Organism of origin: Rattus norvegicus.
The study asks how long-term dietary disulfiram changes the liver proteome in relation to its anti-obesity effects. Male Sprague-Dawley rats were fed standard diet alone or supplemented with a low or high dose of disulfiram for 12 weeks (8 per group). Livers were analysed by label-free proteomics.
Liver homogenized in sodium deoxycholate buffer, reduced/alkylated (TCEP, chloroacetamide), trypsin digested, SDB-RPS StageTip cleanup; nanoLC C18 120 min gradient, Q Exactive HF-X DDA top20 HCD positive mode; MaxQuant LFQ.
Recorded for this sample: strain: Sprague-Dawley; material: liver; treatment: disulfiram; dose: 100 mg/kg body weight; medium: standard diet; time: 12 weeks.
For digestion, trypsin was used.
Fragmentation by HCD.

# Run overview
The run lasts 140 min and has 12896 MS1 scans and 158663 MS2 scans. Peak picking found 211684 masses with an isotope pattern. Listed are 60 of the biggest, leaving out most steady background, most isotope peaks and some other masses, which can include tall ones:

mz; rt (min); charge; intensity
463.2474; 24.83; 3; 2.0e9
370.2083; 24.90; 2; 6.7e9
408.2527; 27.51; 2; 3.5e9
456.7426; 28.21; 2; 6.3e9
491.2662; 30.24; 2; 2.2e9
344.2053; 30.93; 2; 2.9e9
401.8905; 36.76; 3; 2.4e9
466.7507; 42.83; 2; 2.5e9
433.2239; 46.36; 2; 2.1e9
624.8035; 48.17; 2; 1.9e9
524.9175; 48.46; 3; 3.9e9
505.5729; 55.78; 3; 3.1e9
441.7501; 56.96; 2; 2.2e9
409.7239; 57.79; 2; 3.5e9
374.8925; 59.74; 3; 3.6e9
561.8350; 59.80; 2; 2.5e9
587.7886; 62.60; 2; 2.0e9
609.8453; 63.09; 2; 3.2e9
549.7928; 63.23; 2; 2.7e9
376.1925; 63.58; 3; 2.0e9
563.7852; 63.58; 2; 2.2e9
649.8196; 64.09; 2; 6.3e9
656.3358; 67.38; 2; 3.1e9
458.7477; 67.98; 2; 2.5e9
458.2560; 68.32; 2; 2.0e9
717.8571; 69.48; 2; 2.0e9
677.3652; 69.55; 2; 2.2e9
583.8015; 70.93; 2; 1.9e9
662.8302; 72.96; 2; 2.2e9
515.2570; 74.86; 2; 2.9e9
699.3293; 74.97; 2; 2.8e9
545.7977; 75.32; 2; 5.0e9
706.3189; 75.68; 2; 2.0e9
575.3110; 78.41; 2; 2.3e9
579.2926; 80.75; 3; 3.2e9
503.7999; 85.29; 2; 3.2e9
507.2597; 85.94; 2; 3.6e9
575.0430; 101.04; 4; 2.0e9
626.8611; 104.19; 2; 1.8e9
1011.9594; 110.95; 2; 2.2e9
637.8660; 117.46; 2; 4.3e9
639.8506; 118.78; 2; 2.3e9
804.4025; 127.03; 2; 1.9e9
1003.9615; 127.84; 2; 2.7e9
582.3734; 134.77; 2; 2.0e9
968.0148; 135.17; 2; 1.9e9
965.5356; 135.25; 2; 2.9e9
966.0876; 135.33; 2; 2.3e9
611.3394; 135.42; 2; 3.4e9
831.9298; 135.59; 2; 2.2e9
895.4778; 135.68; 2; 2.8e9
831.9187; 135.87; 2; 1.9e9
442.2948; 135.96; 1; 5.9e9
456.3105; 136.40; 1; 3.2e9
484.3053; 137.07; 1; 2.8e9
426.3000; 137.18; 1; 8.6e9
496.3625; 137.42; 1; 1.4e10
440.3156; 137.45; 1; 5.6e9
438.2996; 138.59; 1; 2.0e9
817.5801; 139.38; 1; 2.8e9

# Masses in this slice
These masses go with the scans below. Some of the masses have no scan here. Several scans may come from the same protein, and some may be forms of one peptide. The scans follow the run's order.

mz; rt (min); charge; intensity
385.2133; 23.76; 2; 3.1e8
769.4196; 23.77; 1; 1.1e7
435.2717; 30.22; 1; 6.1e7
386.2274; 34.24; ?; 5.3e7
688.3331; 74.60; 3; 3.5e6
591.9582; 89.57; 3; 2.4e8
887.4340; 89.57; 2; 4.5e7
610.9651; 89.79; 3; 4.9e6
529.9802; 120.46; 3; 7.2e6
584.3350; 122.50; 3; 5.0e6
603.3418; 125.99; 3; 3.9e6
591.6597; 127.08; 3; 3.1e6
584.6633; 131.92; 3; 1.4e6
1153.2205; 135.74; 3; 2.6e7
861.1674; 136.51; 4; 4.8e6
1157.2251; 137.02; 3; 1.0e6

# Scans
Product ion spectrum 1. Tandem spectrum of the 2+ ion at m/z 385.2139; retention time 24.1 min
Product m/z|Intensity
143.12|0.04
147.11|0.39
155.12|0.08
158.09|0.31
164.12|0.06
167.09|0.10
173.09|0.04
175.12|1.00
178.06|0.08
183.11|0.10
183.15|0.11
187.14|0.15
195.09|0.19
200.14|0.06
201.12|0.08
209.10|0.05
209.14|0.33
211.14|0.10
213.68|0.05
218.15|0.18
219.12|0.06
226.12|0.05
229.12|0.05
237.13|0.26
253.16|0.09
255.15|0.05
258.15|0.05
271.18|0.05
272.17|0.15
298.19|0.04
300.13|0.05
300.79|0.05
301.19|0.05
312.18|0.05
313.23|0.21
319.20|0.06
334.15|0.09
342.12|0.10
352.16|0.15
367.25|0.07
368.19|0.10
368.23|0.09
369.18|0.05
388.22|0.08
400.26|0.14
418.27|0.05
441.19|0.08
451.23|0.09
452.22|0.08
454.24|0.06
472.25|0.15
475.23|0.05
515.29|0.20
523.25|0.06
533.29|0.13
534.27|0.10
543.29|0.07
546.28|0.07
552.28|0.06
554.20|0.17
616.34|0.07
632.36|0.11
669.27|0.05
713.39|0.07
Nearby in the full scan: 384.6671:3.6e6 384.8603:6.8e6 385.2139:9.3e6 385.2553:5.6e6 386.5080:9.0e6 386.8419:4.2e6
Match: HVDVTAK - 0.99
Protein: Cytochrome P450 2C11 (Cyp2c11, P08683)
Fragment ions: 147.11 is y1+; 200.14 is y2-H2O+; 201.12 is y2-NH3+; 209.14 is a2+; 218.15 is y2+; 226.12 is b4++; 237.13 is b2+; 258.15 is y5-H2O++; 301.19 is y3-H2O+; 319.20 is y3+; 334.15 is b3-H2O+; 352.16 is b3+; 418.27 is y4+; 451.23 is b4+; 533.29 is y5+; 534.27 is b5-H2O+; 632.36 is y6+
Further peaks fit a co-eluting peptide: RLDSASASM(ox)AK (3+, m/z 384.86): 452.22 is y4+; 472.25 is b4+; 523.25 is y5+; 543.29 is b5+

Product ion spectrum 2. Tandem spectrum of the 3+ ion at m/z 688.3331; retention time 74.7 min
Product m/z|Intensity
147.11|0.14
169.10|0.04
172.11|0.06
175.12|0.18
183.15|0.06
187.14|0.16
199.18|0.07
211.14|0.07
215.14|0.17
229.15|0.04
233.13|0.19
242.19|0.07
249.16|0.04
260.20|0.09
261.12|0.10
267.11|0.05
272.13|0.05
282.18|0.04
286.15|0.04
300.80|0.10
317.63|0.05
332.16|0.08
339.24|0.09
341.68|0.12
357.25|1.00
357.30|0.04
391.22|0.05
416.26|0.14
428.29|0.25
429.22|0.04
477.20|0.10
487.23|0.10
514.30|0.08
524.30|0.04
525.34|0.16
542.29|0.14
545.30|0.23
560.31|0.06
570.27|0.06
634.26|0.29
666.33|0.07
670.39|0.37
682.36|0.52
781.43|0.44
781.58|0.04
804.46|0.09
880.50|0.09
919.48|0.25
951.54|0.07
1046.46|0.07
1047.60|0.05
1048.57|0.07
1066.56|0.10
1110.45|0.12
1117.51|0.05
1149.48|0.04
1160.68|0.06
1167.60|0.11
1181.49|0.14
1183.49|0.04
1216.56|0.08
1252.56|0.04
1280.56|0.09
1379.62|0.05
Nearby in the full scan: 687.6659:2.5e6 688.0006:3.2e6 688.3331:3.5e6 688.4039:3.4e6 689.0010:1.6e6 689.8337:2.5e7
Match: DRSQM(ox)PYTDAVVHEIQR as its M+2 isotope - 0.99
Protein: Cytochrome P450 2C11 (Cyp2c11, P08683)
Fragment ions: 175.12 is y1+; 272.13 is b2+; 286.15 is y2-NH3+; 317.63 is b5++; 341.68 is y5++; 391.22 is y6++; 416.26 is y3+; 477.20 is internal PYTD; 487.23 is b4+; 545.30 is y4+; 570.27 is b5-CH4SO+; 634.26 is b5+; 666.33 is precursor-CH4SO+++; 682.36 is y5+; 781.43 is y6+; 880.50 is y7+; 951.54 is y8+; 1046.46 is b9-CH4SO+; 1066.56 is y9+; 1110.45 is b9+; 1167.60 is y10+; 1181.49 is b10+; 1216.56 is b11-CH4SO+; 1252.56 is a11+; 1280.56 is b11+; 1379.62 is b12+

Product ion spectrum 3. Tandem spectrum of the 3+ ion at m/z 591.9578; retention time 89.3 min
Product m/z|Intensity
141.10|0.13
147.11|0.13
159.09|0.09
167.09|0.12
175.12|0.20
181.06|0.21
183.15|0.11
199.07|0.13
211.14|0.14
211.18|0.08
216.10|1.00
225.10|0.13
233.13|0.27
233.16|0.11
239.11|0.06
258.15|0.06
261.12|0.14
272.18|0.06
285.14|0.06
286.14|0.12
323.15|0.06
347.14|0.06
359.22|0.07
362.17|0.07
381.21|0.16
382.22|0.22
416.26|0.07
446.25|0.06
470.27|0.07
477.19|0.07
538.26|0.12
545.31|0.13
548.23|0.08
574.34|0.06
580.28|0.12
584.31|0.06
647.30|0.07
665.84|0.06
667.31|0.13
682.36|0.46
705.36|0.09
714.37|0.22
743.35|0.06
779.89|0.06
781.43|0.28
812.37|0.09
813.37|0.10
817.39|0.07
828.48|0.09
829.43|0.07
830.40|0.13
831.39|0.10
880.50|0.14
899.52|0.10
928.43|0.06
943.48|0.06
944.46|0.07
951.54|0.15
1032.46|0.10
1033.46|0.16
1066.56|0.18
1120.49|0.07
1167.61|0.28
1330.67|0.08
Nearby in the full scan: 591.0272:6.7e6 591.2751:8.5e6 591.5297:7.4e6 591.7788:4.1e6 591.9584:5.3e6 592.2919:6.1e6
Match: SQMPYTDAVVHEIQR - 0.99
Protein: Cytochrome P450 2C11 (Cyp2c11, P08683)
Fragment ions: 175.12 is y1+; 199.07 is b2-NH3+; 216.10 is b2+; 233.13 is internal PY-CO; 261.12 is internal PY; 286.14 is internal DAV; 347.14 is b3+; 362.17 is internal PYT; 382.22 is y6-H2O++; 416.26 is y3+; 545.31 is y4+; 548.23 is internal PYTDA; 584.31 is y10++; 647.30 is internal PYTDAV; 665.84 is y11++; 682.36 is y5+; 705.36 is y12-H2O++; 714.37 is y12++; 779.89 is y13++; 781.43 is y6+; 880.50 is y7+; 951.54 is y8+; 1066.56 is y9+; 1167.61 is y10+; 1330.67 is y11+

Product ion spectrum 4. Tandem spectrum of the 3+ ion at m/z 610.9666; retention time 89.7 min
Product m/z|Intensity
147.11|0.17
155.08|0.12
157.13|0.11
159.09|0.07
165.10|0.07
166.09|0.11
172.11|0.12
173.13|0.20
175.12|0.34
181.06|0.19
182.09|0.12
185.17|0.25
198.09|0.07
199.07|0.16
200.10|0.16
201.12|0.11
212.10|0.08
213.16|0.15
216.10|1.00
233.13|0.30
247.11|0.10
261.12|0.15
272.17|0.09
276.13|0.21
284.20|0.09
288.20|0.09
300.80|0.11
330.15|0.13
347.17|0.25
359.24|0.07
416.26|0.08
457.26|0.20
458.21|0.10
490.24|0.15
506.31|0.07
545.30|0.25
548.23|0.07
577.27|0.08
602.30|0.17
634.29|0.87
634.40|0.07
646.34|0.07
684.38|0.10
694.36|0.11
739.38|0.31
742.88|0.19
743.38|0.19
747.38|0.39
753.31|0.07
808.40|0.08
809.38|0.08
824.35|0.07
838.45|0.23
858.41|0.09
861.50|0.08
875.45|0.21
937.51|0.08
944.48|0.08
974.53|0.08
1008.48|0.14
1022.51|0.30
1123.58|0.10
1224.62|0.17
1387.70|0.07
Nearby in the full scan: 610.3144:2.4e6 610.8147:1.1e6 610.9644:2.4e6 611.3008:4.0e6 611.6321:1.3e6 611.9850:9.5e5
Against scan 3, this peptide measures about 57.03 Da heavier. The peaks in common include scan 3's b2+, y1+, y3+ and y4+. Shifted by that mass: scan 3's y5+ to 739.38, y6+ to 838.45, y9+ to 1123.58, y10+ to 1224.62, y11+ to 1387.70.
Match: SQMPYTDAVVH(cam)EIQR - 0.90
Protein: Cytochrome P450 2C11 (Cyp2c11, P08683)
Fragment ions: 175.12 is y1+; 198.09 is b2-H2O+; 199.07 is b2-NH3+; 216.10 is b2+; 416.26 is y3+; 545.30 is y4+; 548.23 is internal PYTDA; 694.36 is y11++; 739.38 is y5+; 742.88 is y12++; 743.38 is y12++ iso1; 808.40 is y13++; 838.45 is y6+; 1123.58 is y9+; 1224.62 is y10+; 1387.70 is y11+

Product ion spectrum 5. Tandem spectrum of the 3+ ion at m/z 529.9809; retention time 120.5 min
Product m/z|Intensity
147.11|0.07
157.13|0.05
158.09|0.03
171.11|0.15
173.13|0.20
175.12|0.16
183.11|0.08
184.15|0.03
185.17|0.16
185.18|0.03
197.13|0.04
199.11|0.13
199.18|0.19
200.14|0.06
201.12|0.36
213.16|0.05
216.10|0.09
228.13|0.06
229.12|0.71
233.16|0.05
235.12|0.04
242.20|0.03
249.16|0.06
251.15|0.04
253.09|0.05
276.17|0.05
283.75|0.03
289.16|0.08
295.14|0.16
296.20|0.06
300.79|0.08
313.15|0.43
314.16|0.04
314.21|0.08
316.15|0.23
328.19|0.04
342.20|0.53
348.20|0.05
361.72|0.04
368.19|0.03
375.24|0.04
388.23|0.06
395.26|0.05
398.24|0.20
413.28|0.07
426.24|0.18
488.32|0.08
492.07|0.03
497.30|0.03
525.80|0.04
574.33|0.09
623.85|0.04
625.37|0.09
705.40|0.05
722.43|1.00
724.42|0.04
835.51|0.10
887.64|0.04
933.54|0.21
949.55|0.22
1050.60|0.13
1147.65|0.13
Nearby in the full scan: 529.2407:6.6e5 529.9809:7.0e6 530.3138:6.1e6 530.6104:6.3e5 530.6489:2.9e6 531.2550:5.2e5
Match: IDLVPTNLPHLVTR - 0.99
Protein: Cytochrome P450 2C11 (Cyp2c11, P08683)
Fragment ions: 158.09 is y1-NH3+; 171.11 is internal PT-CO; 175.12 is y1+; 185.17 is internal LV-CO; 197.13 is internal VP; 199.11 is internal PT; 200.14 is internal NL-CO; 201.12 is a2+; 213.16 is internal LV; 228.13 is internal NL; 229.12 is b2+; 235.12 is internal PH; 251.15 is internal HL; 276.17 is y2+; 295.14 is internal PTN-H2O; 313.15 is internal PTN; 314.21 is a3+; 328.19 is internal DLV; 342.20 is b3+; 348.20 is internal LPH; 361.72 is y6++; 375.24 is y3+; 426.24 is internal PTNL; 488.32 is y4+; 525.80 is y9++; 574.33 is y10++; 625.37 is y5+; 705.40 is y6-NH3+; 722.43 is y6+; 835.51 is y7+; 949.55 is y8+; 1050.60 is y9+; 1147.65 is y10+

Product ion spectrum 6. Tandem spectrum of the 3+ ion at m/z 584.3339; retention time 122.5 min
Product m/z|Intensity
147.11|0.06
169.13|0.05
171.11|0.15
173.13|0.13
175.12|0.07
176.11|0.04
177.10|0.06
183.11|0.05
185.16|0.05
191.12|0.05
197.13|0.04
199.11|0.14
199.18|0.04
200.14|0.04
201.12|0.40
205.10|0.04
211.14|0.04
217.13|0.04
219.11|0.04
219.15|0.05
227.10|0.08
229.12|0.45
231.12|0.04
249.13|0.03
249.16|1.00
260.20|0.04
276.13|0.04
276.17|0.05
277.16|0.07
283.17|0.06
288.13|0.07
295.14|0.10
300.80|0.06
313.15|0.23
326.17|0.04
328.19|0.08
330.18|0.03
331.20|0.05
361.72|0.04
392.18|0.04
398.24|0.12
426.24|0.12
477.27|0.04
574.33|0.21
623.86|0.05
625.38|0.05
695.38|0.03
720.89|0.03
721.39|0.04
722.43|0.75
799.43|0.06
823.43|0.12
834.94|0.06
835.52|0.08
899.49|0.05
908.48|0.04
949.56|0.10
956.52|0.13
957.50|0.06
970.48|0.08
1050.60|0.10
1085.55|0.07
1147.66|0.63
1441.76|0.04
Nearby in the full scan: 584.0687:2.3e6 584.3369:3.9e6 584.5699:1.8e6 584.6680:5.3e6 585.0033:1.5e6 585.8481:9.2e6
Against scan 5, this peptide measures about 163.06 Da heavier. Shared peaks include that scan's y5+, y6+, y6++, y7+, y8+, y9+, y10+ and y10++. Moved by the same mass: scan 5's b2+ to 392.18 (b3+ here).
Match: YIDLVPTNLPHLVTR - 0.99
Protein: Cytochrome P450 2C11 (Cyp2c11, P08683)
Fragment ions: 169.13 is internal VP-CO; 171.11 is internal PT-CO; 173.13 is internal VT-CO; 175.12 is y1+; 183.11 is internal VT-H2O; 197.13 is internal VP; 199.11 is internal PT; 201.12 is internal VT; 211.14 is internal LP; 229.12 is internal ID; 249.16 is a2+; 276.17 is y2+; 277.16 is b2+; 295.14 is internal PTN-H2O; 313.15 is internal PTN; 328.19 is internal DLV; 361.72 is y6++; 392.18 is b3+; 426.24 is internal PTNL; 574.33 is y10++; 623.86 is y11++; 625.38 is y5+; 722.43 is y6+; 835.52 is y7+; 949.56 is y8+; 1050.60 is y9+; 1147.66 is y10+

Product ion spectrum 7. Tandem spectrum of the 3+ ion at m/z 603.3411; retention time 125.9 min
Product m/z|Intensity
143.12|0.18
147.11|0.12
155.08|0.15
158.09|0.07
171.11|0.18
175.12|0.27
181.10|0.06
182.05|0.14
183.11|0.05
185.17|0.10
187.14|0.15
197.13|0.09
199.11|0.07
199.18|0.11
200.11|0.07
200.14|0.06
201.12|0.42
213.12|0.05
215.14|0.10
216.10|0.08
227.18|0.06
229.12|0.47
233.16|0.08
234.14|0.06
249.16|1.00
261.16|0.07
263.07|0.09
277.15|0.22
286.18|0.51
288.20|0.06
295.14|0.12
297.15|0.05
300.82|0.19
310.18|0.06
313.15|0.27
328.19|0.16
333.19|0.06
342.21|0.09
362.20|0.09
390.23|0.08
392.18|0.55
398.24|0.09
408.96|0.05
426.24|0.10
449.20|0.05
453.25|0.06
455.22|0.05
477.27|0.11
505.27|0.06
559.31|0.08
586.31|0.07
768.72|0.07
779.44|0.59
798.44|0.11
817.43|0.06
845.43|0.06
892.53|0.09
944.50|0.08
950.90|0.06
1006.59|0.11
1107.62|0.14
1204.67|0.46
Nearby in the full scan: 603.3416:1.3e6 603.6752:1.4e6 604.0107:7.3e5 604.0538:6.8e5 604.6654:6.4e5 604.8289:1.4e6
Relative to scan 6, the neutral mass is about 57.02 Da heavier. Recurring here: that scan's b2+, b3+ and y1+. Moved by the same mass, divided by the ion's charge: that scan's y6+ to 779.44, y6++ to 390.23, y7+ to 892.53, y8+ to 1006.59, y9+ to 1107.62.
Match: YIDLVPTNLPH(cam)LVTR - 0.65; or another sequence or form - 0.35
Protein: Cytochrome P450 2C11 (Cyp2c11, P08683), if the peptide is right
Fragment ions: 158.09 is y1-NH3+; 175.12 is y1+; 249.16 is a2+; 277.15 is b2+; 295.14 is internal PTN-H2O; 313.15 is internal PTN; 328.19 is internal DLV; 333.19 is y5-NH3++; 390.23 is y6++; 392.18 is b3+; 426.24 is internal PTNL; 477.27 is a4+; 505.27 is b4+; 779.44 is y6+; 892.53 is y7+; 1006.59 is y8+; 1107.62 is y9+; 1204.67 is y10+

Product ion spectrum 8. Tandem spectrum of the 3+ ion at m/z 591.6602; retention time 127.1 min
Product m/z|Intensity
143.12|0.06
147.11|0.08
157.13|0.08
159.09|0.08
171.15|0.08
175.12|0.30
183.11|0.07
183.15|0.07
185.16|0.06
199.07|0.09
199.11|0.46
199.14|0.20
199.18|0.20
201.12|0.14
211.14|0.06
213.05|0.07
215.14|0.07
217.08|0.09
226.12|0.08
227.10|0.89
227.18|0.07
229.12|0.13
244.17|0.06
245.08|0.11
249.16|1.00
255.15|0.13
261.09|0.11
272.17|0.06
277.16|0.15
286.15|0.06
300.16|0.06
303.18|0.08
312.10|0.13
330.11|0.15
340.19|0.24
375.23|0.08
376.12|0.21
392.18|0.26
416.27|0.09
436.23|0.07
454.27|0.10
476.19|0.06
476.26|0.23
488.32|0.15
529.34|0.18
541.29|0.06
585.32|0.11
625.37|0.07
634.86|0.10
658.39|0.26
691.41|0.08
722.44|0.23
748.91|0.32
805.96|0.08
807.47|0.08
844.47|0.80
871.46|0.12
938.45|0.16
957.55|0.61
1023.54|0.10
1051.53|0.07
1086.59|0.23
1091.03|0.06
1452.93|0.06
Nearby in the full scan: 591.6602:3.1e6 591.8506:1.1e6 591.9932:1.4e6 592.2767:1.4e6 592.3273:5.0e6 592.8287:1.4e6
Match: none found

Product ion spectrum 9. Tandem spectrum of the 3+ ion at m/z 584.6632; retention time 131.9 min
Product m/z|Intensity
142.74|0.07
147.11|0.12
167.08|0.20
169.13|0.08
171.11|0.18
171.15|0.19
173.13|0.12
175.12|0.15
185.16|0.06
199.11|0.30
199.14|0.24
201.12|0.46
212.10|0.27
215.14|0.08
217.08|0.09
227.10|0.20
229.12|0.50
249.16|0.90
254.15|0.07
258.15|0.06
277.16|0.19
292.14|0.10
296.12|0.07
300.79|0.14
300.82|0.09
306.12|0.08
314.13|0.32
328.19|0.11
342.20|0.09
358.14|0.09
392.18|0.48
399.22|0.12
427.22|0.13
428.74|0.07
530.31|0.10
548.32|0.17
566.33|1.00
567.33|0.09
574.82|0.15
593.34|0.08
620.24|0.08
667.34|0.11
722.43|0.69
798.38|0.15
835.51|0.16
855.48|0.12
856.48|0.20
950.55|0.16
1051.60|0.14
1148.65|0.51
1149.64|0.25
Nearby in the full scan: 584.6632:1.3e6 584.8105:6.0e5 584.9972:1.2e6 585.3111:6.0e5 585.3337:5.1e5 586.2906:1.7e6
Against scan 6, the neutral mass is about 0.99 Da heavier. Recurring here: that scan's b2+, b3+, y1+, y6+ and y7+. Moved by the same mass, divided by the ion's charge: scan 6's y8+ to 950.55, y9+ to 1051.60, y10+ to 1148.65, y10++ to 574.82.
Match: YIDLVPTN(deam)LPHLVTR - 0.99
Protein: Cytochrome P450 2C11 (Cyp2c11, P08683)
Fragment ions: 175.12 is y1+; 249.16 is a2+; 277.16 is b2+; 296.12 is internal PTN(deam)-H2O; 314.13 is internal PTN(deam); 328.19 is internal DLV; 392.18 is b3+; 427.22 is internal PTN(deam)L; 530.31 is y14+++; 548.32 is internal PHLVT; 574.82 is y10++; 722.43 is y6+; 835.51 is y7+; 950.55 is y8+; 1051.60 is y9+; 1148.65 is y10+

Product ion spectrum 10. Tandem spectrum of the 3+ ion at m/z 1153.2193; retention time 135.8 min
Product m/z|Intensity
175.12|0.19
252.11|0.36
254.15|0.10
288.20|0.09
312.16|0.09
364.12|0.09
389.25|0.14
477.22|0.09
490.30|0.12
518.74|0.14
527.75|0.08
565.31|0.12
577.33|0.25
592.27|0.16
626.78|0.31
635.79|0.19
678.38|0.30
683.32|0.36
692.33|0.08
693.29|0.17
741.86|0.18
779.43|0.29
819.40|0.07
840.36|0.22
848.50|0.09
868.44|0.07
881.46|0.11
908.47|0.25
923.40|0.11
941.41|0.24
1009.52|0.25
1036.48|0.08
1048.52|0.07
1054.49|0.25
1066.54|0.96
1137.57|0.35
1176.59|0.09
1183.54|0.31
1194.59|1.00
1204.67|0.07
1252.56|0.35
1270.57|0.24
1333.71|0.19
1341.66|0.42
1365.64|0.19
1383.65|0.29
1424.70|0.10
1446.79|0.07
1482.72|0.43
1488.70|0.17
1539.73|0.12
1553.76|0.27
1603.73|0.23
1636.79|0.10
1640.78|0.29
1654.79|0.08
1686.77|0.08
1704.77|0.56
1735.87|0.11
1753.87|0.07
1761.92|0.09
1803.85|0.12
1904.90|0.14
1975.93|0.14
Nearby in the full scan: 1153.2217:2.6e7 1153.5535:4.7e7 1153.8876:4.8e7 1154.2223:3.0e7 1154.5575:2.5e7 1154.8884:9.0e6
Match: HNPQSEFTLESLVATVTDM(ox)FGAGTETTSTTLR - 0.99
Protein: Cytochrome P450 2C11 (Cyp2c11, P08683)
Fragment ions: 175.12 is y1+; 252.11 is b2+; 288.20 is y2+; 364.12 is internal TDM(ox); 389.25 is y3+; 477.22 is b4+; 490.30 is y4+; 518.74 is b9-H2O++; 527.75 is b9++; 577.33 is y5+; 592.27 is b10++; 626.78 is b11-H2O++; 635.79 is b11++; 683.32 is b12-H2O++; 692.33 is b12++; 693.29 is b6+; 741.86 is b13++; 779.43 is y7+; 840.36 is b7+; 868.44 is b16-H2O++; 908.47 is y8+; 923.40 is b8-H2O+; 941.41 is b8+; 1009.52 is y9+; 1036.48 is b9-H2O+; 1048.52 is y10-H2O+; 1054.49 is b9+; 1066.54 is y10+; 1137.57 is y11+; 1176.59 is y12-H2O+; 1183.54 is b10+; 1194.59 is y12+; 1252.56 is b11-H2O+; 1270.57 is b11+; 1341.66 is y13+; 1365.64 is b12-H2O+; 1383.65 is b12+; 1424.70 is y14-CH4SO+; 1482.72 is b13+; 1488.70 is y14+; 1539.73 is y15-CH4SO+; 1553.76 is b14+; 1603.73 is y15+; 1636.79 is b15-H2O+; 1640.78 is y16-CH4SO+; 1686.77 is y16-H2O+; 1704.77 is y16+; 1735.87 is b16-H2O+; 1753.87 is b16+; 1803.85 is y17+; 1904.90 is y18+; 1975.93 is y19+

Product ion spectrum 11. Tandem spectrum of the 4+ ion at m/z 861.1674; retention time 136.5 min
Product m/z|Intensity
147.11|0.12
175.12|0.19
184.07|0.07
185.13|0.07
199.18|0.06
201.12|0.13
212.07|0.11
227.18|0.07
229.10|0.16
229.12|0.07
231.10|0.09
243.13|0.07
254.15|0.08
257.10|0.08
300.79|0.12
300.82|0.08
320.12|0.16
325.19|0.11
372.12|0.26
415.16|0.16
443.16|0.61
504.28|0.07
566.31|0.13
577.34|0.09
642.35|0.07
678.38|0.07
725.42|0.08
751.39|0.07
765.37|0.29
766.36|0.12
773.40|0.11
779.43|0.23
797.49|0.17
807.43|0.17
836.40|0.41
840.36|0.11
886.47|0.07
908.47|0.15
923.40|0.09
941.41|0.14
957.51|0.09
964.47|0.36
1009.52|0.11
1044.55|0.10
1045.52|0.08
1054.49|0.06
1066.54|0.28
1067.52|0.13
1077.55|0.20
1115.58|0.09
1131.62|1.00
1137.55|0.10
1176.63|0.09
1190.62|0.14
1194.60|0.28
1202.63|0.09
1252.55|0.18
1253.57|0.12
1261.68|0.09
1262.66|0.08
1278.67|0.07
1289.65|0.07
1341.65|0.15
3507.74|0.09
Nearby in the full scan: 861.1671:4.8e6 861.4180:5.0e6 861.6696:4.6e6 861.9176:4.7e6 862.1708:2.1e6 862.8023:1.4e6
Relative to scan 10, this peptide measures about 16.00 Da lighter. The peaks in common include scan 10's b9+, y1+, y5+, y7+, y8+, y9+, y10+ and y12+.
Match: HNPQSEFTLESLVATVTDMFGAGTETTSTTLR - 0.90
Protein: Cytochrome P450 2C11 (Cyp2c11, P08683)
Fragment ions: 175.12 is y1+; 577.34 is y5+; 678.38 is y6+; 779.43 is y7+; 840.36 is b7+; 908.47 is y8+; 923.40 is b8-H2O+; 941.41 is b8+; 1009.52 is y9+; 1054.49 is b9+; 1066.54 is y10+; 1077.55 is y21-H2O++; 1194.60 is y12+; 1252.55 is b11-H2O+

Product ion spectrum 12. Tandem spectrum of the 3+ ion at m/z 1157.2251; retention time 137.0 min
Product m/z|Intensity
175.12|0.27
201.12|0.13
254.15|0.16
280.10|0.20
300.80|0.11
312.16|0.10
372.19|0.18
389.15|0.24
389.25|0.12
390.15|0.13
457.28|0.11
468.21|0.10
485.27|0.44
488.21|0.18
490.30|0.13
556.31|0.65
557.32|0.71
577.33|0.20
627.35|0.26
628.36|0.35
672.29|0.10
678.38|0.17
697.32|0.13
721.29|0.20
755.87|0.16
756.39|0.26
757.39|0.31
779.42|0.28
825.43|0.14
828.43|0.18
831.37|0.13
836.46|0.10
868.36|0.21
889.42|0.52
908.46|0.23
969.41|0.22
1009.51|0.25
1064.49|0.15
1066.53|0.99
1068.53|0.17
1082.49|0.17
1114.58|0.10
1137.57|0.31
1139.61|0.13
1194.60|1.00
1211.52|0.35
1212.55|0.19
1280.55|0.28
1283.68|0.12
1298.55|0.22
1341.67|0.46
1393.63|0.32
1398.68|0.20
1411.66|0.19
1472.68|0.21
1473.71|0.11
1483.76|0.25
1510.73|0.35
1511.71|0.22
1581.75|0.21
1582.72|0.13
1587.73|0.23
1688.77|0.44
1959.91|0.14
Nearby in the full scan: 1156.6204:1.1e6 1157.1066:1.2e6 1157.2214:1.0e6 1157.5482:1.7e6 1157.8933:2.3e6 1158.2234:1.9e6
Match: HNPQS(fo)EFTLESLVATVTDMFGAGTETTSTTLR - 0.20; or (fo)-HNPQSEFTLESLVATVTDMFGAGTETTSTTLR - 0.15; or another sequence or form - 0.65
Protein: Cytochrome P450 2C11 (Cyp2c11, P08683), if the peptide is right
Fragment ions for the leading candidate: 175.12 is y1+; 201.12 is internal SL; 389.25 is y3+; 490.30 is y4+; 577.33 is y5+; 678.38 is y6+; 697.32 is b12-H2O++; 721.29 is b6+; 755.87 is b13++; 779.42 is y7+; 868.36 is b7+; 908.46 is y8+; 969.41 is b8+; 1009.51 is y9+; 1064.49 is b9-H2O+; 1066.53 is y10+; 1082.49 is b9+; 1137.57 is y11+; 1194.60 is y12+; 1211.52 is b10+; 1280.55 is b11-H2O+; 1298.55 is b11+; 1341.67 is y13+; 1393.63 is b12-H2O+; 1411.66 is b12+; 1472.68 is y14+; 1510.73 is b13+; 1581.75 is b14+; 1582.72 is b30-H2O++; 1587.73 is y15+; 1688.77 is y16+; 1959.91 is y19+

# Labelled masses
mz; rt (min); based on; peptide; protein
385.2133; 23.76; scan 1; HVDVTAK; Cyp2c11
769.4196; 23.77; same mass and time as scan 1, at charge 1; HVDVTAK; Cyp2c11
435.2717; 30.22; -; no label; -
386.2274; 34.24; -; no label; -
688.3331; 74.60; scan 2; DRSQM(ox)PYTDAVVHEIQR as its M+2 isotope; Cyp2c11
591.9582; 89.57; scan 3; SQMPYTDAVVHEIQR; Cyp2c11
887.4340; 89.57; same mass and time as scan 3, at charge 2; SQMPYTDAVVHEIQR; Cyp2c11
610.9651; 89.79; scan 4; SQMPYTDAVVH(cam)EIQR; Cyp2c11
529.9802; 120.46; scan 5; IDLVPTNLPHLVTR; Cyp2c11
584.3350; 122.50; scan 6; YIDLVPTNLPHLVTR; Cyp2c11
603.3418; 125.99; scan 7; YIDLVPTNLPH(cam)LVTR (uncertain); Cyp2c11, if the peptide is right
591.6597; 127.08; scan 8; no label; -
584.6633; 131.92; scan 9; YIDLVPTN(deam)LPHLVTR; Cyp2c11
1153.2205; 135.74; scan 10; HNPQSEFTLESLVATVTDM(ox)FGAGTETTSTTLR; Cyp2c11
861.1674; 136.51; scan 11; HNPQSEFTLESLVATVTDMFGAGTETTSTTLR; Cyp2c11
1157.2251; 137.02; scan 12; HNPQS(fo)EFTLESLVATVTDMFGAGTETTSTTLR (only a guess); Cyp2c11, if the peptide is right

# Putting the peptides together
- Scans 1, 2, 3, 4, 5, 6, 9, 10 and 11: 6 peptides of Cytochrome P450 2C11 (Cyp2c11, P08683). These scans cover residues 276-307, 316-322 and 341-372 of its 500 residues. Scans 7 and 12 may belong here too.